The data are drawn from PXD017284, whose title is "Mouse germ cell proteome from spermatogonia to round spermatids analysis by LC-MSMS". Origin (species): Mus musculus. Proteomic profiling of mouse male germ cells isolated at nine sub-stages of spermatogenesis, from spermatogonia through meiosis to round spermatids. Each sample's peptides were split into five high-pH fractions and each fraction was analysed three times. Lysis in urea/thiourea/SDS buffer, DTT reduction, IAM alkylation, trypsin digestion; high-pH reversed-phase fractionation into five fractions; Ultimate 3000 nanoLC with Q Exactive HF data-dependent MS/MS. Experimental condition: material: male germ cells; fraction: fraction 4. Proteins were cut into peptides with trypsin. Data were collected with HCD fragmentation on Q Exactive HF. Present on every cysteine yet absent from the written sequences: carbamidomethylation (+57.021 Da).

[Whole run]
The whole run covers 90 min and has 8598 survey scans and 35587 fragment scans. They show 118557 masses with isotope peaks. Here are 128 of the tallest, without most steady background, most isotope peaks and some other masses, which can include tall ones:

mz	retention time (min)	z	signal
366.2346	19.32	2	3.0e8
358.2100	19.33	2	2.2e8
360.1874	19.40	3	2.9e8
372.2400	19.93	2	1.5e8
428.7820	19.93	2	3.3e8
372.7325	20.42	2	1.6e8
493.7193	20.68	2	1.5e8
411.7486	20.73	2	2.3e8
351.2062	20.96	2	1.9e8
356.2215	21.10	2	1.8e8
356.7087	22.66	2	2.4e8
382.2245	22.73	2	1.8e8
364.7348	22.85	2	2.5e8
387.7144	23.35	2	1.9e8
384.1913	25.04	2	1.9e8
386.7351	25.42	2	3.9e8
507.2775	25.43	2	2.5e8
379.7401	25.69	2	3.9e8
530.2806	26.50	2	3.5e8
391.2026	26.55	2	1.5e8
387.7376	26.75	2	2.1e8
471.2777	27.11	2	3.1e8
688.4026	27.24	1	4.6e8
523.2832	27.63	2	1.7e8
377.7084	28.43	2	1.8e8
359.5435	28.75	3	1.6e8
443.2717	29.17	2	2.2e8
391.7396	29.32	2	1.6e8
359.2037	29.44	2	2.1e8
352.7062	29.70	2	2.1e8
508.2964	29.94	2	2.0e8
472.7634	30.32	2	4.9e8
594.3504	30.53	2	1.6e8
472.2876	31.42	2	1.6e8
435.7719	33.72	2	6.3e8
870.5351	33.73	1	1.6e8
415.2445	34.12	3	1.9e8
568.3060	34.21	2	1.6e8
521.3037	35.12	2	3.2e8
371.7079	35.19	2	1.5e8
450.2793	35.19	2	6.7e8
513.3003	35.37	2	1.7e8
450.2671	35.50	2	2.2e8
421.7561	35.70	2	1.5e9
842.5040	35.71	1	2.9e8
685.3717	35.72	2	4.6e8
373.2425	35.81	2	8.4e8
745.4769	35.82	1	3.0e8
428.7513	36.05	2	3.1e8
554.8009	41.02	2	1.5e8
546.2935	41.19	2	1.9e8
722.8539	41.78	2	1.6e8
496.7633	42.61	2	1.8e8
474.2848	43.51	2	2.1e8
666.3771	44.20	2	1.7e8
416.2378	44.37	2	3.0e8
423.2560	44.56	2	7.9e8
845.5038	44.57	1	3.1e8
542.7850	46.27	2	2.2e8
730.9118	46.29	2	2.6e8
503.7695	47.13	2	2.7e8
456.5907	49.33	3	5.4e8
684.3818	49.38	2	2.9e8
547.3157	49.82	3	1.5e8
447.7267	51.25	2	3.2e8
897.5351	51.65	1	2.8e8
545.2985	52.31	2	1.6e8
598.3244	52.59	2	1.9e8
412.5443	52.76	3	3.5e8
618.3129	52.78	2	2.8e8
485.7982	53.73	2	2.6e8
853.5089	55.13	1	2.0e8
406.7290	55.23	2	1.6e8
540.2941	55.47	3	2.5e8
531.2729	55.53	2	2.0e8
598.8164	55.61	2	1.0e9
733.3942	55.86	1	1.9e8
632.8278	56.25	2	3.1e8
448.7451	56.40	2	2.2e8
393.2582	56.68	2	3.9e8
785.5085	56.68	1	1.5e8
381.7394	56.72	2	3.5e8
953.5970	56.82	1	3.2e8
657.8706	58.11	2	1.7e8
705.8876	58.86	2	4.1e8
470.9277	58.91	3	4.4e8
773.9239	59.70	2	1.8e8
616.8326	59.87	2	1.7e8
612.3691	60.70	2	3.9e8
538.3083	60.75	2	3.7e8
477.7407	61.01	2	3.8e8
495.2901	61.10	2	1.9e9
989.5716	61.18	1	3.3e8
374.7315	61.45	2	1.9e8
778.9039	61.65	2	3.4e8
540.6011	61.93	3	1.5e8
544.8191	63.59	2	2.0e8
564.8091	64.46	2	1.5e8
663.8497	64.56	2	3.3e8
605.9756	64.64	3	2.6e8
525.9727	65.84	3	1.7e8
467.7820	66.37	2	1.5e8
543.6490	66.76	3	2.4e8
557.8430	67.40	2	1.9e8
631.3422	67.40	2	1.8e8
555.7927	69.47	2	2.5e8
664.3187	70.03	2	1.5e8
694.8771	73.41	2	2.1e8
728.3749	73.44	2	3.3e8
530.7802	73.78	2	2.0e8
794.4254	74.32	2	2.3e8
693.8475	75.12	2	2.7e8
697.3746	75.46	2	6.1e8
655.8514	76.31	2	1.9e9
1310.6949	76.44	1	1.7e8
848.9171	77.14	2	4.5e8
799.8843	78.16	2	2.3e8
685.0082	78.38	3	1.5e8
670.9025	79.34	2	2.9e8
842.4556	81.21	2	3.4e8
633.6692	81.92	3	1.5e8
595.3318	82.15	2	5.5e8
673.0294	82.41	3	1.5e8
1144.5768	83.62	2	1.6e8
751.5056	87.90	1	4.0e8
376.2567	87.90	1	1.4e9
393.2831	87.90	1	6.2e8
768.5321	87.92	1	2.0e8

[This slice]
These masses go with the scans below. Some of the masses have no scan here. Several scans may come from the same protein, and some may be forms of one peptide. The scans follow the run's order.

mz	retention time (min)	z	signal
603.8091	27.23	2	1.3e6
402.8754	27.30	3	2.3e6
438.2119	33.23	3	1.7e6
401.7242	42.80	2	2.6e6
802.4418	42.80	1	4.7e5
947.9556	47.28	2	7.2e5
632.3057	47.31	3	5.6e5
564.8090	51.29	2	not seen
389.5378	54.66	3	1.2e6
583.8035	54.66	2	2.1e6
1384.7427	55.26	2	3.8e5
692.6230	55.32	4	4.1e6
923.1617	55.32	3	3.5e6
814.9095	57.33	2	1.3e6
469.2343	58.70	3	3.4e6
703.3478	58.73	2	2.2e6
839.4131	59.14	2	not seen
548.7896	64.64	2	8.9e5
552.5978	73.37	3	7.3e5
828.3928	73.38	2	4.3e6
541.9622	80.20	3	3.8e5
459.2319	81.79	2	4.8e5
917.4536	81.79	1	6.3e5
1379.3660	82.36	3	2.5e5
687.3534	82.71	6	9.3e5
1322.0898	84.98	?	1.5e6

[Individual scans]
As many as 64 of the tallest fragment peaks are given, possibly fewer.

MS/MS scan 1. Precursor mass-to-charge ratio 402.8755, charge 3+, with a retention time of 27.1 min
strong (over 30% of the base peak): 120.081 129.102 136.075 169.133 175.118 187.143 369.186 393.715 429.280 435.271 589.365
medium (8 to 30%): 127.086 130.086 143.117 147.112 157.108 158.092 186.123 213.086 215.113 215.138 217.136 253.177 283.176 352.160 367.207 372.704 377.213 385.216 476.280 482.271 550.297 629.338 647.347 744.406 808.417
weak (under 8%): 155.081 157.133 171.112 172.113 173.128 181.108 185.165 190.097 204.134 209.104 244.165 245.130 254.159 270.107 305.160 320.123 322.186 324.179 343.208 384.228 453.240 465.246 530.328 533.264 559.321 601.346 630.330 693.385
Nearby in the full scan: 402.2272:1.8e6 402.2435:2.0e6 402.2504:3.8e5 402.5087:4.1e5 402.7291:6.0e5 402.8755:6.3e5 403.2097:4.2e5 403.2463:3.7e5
Top hit: IMGPN(+0.98)YTPGKK, strong
From: Elongation factor 2 (Eef2, P58252)
Annotated peaks:
129.102	y1-H2O+
130.086	y1-NH3+
136.075	immonium Y
147.112	y1+
217.136	a2+
245.130	b2+
429.280	y4+
453.240	y8++
530.328	y5+
693.385	y6+
808.417	y7+

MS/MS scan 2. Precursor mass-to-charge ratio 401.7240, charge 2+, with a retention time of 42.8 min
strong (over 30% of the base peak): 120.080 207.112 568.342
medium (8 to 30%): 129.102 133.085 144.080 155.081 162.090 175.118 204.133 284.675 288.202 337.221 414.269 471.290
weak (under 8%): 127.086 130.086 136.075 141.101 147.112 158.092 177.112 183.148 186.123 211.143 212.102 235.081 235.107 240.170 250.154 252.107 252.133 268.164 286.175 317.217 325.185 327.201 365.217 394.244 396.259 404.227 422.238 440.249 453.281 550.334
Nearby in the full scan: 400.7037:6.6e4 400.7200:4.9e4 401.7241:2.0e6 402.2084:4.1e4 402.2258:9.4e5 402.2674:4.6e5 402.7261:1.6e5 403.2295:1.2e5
Top hit: SFPGPLGK, very strong
From: Protein transport protein Sec16A (Sec16a, E9QAT4)
Annotated peaks:
120.080	immonium F
127.086	PG-CO internal
129.102	y1-H2O+
130.086	y1-NH3+
147.112	y1+
155.081	PG internal
183.148	PL-CO internal
186.123	y2-H2O+
204.133	y2+
207.112	a2+
211.143	PL internal
235.107	b2+
252.133	PGP internal
268.164	GPL internal
284.675	y6++
317.217	y3+
325.185	GPLG internal
365.217	PGPL internal
396.259	y4-H2O+
414.269	y4+
422.238	PGPLG internal
471.290	y5+
568.342	y6+

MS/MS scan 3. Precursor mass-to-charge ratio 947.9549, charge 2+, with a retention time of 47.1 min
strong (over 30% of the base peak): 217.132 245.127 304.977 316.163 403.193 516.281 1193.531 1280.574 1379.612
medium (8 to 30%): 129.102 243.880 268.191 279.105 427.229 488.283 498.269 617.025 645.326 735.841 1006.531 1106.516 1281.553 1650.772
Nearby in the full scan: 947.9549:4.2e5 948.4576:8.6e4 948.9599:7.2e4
Top hit: PFASLVSSSSSAEGTQPSR, strong
From: Ubiquilin-1 (Ubqln1, Q8R317)
Annotated peaks:
217.132	a2+
245.127	b2+
316.163	b3+
403.193	b4+
488.283	a5+
498.269	b5-H2O+
516.281	b5+
645.326	y6+
1106.516	y11+
1193.531	y12+
1280.574	y13+
1379.612	y14+
1650.772	y17+

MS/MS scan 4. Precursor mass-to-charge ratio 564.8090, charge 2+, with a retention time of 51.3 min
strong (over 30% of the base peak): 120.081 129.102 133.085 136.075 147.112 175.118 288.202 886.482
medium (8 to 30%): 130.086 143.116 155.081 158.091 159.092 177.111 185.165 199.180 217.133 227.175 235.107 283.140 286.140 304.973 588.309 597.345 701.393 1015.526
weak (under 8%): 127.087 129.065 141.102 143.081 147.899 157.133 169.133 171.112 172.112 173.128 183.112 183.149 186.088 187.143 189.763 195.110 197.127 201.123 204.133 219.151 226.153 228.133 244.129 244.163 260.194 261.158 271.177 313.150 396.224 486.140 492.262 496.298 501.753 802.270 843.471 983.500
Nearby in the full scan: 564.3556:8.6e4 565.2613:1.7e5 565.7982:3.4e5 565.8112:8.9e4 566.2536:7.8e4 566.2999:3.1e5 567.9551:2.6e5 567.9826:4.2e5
Top hit: LGDFVTALHR, very strong
From: Atrial natriuretic peptide receptor 1 (Npr1, P18293)
Annotated peaks:
120.081	immonium F
143.116	a2+
158.091	y1-NH3+
171.112	b2+
175.118	y1+
286.140	b3+
496.298	y4+
597.345	y5+
843.471	y7+
1015.526	y9+

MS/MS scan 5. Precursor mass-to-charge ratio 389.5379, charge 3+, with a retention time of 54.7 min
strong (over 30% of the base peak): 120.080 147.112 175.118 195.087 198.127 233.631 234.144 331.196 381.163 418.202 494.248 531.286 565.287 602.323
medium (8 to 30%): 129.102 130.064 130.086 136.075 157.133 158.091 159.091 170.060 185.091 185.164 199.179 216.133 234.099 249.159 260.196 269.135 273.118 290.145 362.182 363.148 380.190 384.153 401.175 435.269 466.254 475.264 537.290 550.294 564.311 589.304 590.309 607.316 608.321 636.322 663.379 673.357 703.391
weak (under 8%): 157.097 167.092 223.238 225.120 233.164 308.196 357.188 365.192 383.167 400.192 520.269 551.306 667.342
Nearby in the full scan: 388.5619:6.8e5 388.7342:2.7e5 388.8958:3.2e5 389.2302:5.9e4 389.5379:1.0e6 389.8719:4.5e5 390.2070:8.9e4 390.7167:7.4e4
Top hit: HGWLAALQDR, very strong
From: Nurim (Nrm, Q8VC65)
Annotated peaks:
158.091	y1-NH3+
159.091	immonium W
167.092	a2+
175.118	y1+
195.087	b2+
273.118	y2-NH3+
290.145	y2+
357.188	GWL internal
381.163	b3+
400.192	y3-H2O+
401.175	y3-NH3+
418.202	y3+
466.254	a4+
494.248	b4+
531.286	y4+
537.290	a5+
565.287	b5+
602.323	y5+
636.322	b6+
673.357	y6+

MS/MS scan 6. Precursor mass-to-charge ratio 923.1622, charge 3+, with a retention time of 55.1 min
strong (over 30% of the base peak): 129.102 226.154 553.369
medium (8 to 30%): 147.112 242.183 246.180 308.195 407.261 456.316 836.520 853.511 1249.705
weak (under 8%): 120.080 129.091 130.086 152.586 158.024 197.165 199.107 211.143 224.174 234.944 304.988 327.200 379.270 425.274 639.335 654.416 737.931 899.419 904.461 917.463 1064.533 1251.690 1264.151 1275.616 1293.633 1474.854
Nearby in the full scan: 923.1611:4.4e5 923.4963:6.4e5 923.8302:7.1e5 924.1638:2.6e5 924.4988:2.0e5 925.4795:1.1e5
Top hit: KLSSAEETAFQTPKPSQTPSVPPLVK, strong
From: Nucleoporin NDC1 (Ndc1, Q8VCB1)
Annotated peaks:
120.080	immonium F
129.102	y1-H2O+
130.086	y1-NH3+
147.112	y1+
199.107	TP internal
211.143	PL internal
224.174	b2-H2O+
226.154	PK internal
242.183	b2+
246.180	y2+
308.195	PPL internal
327.200	TPK internal
407.261	VPPL internal
456.316	y4+
553.369	y5+
737.931	y14++
836.520	y8+
1249.705	y12+
1275.616	b12-H2O+
1293.633	b12+
1474.854	y14+

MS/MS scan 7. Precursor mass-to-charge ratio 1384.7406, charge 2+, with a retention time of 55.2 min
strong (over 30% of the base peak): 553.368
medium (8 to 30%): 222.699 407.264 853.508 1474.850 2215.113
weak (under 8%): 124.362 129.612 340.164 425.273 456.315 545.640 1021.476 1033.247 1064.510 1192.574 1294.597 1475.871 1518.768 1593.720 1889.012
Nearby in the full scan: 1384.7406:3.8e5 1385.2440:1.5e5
Top hit: KLSSAEETAFQTPKPSQTPSVPPLVK selected as M+1, weak
From: Nucleoporin NDC1 (Ndc1, Q8VCB1), if the peptide is right
Annotated peaks:
407.264	VPPL internal
456.315	y4+
553.368	y5+
1064.510	b10+
1192.574	b11+
1474.850	y14+
1518.768	b14+
2215.113	b21+

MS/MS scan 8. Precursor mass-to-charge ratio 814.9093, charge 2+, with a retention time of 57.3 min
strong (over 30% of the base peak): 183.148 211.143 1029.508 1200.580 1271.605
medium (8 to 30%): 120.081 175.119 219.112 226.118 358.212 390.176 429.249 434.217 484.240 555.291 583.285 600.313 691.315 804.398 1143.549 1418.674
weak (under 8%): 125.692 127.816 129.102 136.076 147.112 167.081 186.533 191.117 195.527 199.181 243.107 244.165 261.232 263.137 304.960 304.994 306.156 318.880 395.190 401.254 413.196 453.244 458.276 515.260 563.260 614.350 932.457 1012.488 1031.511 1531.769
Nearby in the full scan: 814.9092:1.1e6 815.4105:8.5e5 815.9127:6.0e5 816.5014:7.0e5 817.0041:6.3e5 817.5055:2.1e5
Top hit: PLFAGNPQLQEQMR, very strong
From: Ubiquilin-1 (Ubqln1, Q8R317)
Annotated peaks:
120.081	immonium F
175.119	y1+
183.148	a2+
191.117	FA-CO internal
211.143	b2+
219.112	FA internal
226.118	PQ internal
243.107	AGN internal
306.156	y2+
358.212	b3+
390.176	FAGN internal
401.254	a4+
429.249	b4+
434.217	y3+
453.244	NPQL internal
515.260	y8++
563.260	y4+
583.285	b6-NH3+
600.313	b6+
691.315	y5+
804.398	y6+
932.457	y7+
1012.488	y8-NH3+
1029.508	y8+
1143.549	y9+
1200.580	y10+
1271.605	y11+
1418.674	y12+
1531.769	y13+

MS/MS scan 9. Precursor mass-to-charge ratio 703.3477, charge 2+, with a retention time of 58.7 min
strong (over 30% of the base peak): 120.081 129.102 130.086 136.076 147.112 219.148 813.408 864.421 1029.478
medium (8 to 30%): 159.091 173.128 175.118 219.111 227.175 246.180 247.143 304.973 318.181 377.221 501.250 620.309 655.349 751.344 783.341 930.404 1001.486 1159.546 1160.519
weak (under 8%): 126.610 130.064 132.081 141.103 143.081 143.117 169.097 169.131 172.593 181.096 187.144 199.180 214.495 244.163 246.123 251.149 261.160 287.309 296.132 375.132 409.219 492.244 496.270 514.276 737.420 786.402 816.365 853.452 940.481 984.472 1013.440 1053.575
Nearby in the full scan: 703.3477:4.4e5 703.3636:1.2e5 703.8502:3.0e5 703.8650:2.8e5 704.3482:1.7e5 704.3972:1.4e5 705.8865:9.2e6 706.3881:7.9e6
Top hit: VFGTHLMQDMVK, very strong
From: N-alpha-acetyltransferase 35, NatC auxiliary subunit (Naa35, Q6PHQ8)
Annotated peaks:
120.081	immonium F
129.102	y1-H2O+
130.086	y1-NH3+
147.112	y1+
219.148	a2+
246.180	y2+
247.143	b2+
251.149	HL internal
296.132	GTH internal
375.132	MQD internal
377.221	y3+
409.219	GTHL internal
492.244	y4+
501.250	y8++
620.309	y5+
655.349	b6+
751.344	y6+
786.402	b7+
864.421	y7+
1001.486	y8+
1029.478	b9+
1159.546	y10+
1160.519	b10+

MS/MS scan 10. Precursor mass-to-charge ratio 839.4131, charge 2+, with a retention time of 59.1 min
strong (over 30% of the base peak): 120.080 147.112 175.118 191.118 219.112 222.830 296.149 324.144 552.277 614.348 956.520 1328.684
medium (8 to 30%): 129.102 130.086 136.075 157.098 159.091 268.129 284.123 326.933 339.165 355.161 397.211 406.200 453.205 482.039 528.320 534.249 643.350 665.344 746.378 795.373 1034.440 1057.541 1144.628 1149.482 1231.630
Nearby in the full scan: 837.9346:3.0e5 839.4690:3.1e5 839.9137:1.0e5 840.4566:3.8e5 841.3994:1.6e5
Top hit: FAMPSSTPLYHDAIK, very strong
From: B-cell CLL/lymphoma 9 protein (Bcl9, Q9D219)
Annotated peaks:
120.080	immonium F
129.102	y1-H2O+
130.086	y1-NH3+
136.075	immonium Y
147.112	y1+
191.118	a2+
219.112	b2+
746.378	y6+
956.520	y8+
1231.630	y11+
1328.684	y12+

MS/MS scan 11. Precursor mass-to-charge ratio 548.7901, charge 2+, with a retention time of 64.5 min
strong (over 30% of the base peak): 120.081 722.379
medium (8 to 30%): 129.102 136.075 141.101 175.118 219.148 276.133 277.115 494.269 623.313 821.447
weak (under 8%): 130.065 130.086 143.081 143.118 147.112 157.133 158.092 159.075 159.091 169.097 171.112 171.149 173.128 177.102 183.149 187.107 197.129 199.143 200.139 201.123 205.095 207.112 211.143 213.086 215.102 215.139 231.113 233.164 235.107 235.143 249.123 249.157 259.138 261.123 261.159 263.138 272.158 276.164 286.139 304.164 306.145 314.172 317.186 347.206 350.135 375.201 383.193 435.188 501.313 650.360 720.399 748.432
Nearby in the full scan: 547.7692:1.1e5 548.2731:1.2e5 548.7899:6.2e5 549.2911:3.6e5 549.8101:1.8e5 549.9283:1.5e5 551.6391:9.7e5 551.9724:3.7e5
Top hit: AGFVVEAFTR, very strong
From: Protein-L-histidine N-pros-methyltransferase (Mettl9, Q9EPL4)
Annotated peaks:
120.081	immonium F
158.092	y1-NH3+
171.149	VV-CO internal
175.118	y1+
177.102	GF-CO internal
199.143	VV internal
205.095	GF internal
231.113	FT-H2O internal
249.123	FT internal
259.138	y2-NH3+
276.133	b3+
276.164	y2+
304.164	GFV internal
347.206	a4+
375.201	b4+
494.269	y4+
623.313	y5+
722.379	y6+
821.447	y7+

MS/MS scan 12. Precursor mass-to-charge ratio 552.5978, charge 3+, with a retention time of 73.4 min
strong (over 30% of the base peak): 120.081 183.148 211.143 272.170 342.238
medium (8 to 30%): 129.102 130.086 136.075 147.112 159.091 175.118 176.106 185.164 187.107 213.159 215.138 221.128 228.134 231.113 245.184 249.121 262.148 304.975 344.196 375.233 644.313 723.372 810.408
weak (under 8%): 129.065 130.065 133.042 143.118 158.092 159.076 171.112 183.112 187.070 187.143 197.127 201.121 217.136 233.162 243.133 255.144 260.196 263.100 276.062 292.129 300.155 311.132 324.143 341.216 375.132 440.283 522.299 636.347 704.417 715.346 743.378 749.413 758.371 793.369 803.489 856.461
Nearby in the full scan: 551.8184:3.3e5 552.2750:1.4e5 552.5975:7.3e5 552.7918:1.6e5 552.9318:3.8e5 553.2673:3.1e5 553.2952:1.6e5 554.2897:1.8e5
Top hit: GAVLVCDMSSNFLSR, very strong
From: Phosphoserine aminotransferase (Psat1, Q99K85)
Annotated peaks:
120.081	immonium F
129.065	b2+
133.042	immonium C(cam)
158.092	y1-NH3+
175.118	y1+
228.134	b3+
262.148	y2+
341.216	b4+
375.132	VCD internal
375.233	y3+
440.283	b5+
522.299	y4+
636.347	y5+
715.346	b7+
723.372	y6+
793.369	y7-NH3+
810.408	y7+

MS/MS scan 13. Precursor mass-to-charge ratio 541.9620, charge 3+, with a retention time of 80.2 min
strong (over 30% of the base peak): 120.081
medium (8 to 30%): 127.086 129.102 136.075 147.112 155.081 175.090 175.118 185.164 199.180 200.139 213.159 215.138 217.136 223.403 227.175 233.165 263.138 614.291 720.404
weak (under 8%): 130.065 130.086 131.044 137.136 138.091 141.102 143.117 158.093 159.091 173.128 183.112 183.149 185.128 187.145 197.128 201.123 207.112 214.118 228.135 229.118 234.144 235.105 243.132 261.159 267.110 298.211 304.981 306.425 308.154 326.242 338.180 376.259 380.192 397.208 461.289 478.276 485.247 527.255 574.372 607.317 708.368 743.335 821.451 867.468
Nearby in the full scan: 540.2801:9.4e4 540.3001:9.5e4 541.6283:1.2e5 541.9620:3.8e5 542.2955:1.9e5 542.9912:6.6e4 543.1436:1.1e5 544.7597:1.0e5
Top hit: VLLLSSPGLEEFYR selected as M+1, very strong
From: Cell cycle and apoptosis regulator protein 2 (Ccar2, Q8VDP4)
Annotated peaks:
120.081	immonium F
127.086	PG-CO internal
136.075	immonium Y
155.081	PG internal
158.093	y1-NH3+
173.128	LS-CO internal
175.118	y1+
183.112	LS-H2O internal
185.164	a2+
199.180	LL-CO internal
201.123	LS internal
213.159	b2+
227.175	LL internal
243.132	y3++
326.242	b3+
338.180	y2+
397.208	PGLE internal
485.247	y3+
614.291	y4+
743.335	y5+

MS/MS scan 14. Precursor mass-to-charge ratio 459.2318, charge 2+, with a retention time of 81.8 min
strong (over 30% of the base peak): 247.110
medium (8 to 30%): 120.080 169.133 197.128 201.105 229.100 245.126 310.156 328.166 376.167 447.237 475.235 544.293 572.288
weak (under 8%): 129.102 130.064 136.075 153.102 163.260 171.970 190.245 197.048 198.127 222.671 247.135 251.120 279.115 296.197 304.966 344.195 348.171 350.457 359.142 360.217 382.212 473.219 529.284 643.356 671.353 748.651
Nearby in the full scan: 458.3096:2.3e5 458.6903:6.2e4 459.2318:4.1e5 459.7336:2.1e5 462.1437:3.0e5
Top hit: VPMFPVPM, strong
From: Protein transport protein Sec16A (Sec16a, E9QAT4)
Annotated peaks:
120.080	immonium F
169.133	a2+
197.128	b2+
229.100	y2-H2O+
245.126	FP internal
247.110	y2+
251.120	MF-CO internal
279.115	MF internal
310.156	b3-H2O+
328.166	b3+
344.195	FPV internal
376.167	PMF internal
447.237	a4+
473.219	PMFP internal
475.235	b4+
544.293	a5+
572.288	b5+
643.356	a6+
671.353	b6+

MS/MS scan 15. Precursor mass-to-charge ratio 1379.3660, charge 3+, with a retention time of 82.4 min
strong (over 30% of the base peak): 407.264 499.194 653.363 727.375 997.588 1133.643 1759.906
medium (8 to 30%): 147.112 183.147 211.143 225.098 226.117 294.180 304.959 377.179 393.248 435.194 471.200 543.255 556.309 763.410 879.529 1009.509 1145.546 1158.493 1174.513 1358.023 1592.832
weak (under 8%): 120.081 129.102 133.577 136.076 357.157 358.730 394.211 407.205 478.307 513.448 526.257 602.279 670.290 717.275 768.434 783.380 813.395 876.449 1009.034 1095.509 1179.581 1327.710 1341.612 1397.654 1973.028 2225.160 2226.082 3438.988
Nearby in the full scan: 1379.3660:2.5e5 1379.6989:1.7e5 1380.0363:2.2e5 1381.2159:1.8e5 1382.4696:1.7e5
Top hit: VM(+15.99)DHPGNYVEPTIVTGLAHDAPIVHQETFAPILYVFK selected as M+1, strong
From: Alpha-aminoadipic semialdehyde dehydrogenase (Aldh7a1, Q9DBF1)
Annotated peaks:
120.081	immonium F
129.102	y1-H2O+
136.076	immonium Y
147.112	y1+
294.180	y2+
377.179	NYV internal
393.248	y3+
435.194	b4-CH4SO+
471.200	a4+
499.194	b4+
556.309	y4+
879.529	y7+
1158.493	b10+
1327.710	y11+
1592.832	y13+
2225.160	y19+

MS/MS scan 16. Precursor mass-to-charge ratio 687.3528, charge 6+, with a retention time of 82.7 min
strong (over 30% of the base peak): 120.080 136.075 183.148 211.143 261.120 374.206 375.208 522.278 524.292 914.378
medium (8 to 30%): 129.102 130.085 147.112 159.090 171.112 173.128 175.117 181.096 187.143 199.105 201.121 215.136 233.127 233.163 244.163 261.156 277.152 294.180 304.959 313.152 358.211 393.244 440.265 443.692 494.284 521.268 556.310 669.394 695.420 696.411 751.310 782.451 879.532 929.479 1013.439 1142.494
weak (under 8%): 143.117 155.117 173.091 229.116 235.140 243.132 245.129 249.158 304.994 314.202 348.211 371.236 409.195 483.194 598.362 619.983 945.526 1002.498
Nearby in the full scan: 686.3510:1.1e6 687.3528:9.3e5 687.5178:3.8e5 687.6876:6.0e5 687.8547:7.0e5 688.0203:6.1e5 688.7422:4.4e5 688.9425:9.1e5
Top hit: VMDHPGNYVEPTIVTGLAHDAPIVHQETFAPILYVFK, strong
From: Alpha-aminoadipic semialdehyde dehydrogenase (Aldh7a1, Q9DBF1)
Annotated peaks:
120.080	immonium F
129.102	y1-H2O+
130.085	y1-NH3+
136.075	immonium Y
147.112	y1+
277.152	y2-NH3+
294.180	y2+
393.244	y3+
440.265	y7++
483.194	b4+
556.310	y4+
669.394	y5+
751.310	b7+
879.532	y7+
914.378	b8+
1013.439	b9+
1142.494	b10+

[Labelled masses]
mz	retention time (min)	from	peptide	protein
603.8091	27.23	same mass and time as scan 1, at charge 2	IMGPN(+0.98)YTPGKK	Eef2
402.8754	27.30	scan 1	IMGPN(+0.98)YTPGKK	Eef2
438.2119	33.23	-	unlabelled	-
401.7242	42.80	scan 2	SFPGPLGK	Sec16a
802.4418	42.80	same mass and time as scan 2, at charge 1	SFPGPLGK	Sec16a
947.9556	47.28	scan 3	PFASLVSSSSSAEGTQPSR	Ubqln1
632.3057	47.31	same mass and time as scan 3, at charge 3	PFASLVSSSSSAEGTQPSR	Ubqln1
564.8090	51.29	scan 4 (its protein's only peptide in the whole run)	LGDFVTALHR	Npr1 (rests on one peptide)
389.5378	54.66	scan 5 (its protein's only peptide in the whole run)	HGWLAALQDR	Nrm (rests on one peptide)
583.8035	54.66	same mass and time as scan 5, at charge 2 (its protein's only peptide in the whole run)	HGWLAALQDR	Nrm (rests on one peptide)
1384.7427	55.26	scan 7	KLSSAEETAFQTPKPSQTPSVPPLVK selected as M+1 (uncertain)	Ndc1, if the peptide is right
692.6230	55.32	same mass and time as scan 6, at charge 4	KLSSAEETAFQTPKPSQTPSVPPLVK	Ndc1
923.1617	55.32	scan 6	KLSSAEETAFQTPKPSQTPSVPPLVK	Ndc1
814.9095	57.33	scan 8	PLFAGNPQLQEQMR	Ubqln1
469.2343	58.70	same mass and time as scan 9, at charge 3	VFGTHLMQDMVK	Naa35
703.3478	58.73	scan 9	VFGTHLMQDMVK	Naa35
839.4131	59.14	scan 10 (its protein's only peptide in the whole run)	FAMPSSTPLYHDAIK	Bcl9 (rests on one peptide)
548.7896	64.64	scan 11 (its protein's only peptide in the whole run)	AGFVVEAFTR	Mettl9 (rests on one peptide)
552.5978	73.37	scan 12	GAVLVCDMSSNFLSR	Psat1
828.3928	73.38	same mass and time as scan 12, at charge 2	GAVLVCDMSSNFLSR	Psat1
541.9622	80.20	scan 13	VLLLSSPGLEEFYR selected as M+1	Ccar2
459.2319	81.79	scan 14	VPMFPVPM	Sec16a
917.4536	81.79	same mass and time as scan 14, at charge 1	VPMFPVPM	Sec16a
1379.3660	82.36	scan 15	VM(+15.99)DHPGNYVEPTIVTGLAHDAPIVHQETFAPILYVFK selected as M+1	Aldh7a1
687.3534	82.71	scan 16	VMDHPGNYVEPTIVTGLAHDAPIVHQETFAPILYVFK	Aldh7a1
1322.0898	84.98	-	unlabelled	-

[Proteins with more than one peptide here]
- Scans 2 and 14: 2 peptides of Protein transport protein Sec16A (Sec16a, E9QAT4). These scans cover residues 1511-1518 and 1980-1987 of its 2357 residues.
- Scans 3 and 8: 2 peptides of Ubiquilin-1 (Ubqln1, Q8R317). These scans cover residues 286-304 and 416-429 of its 582 residues.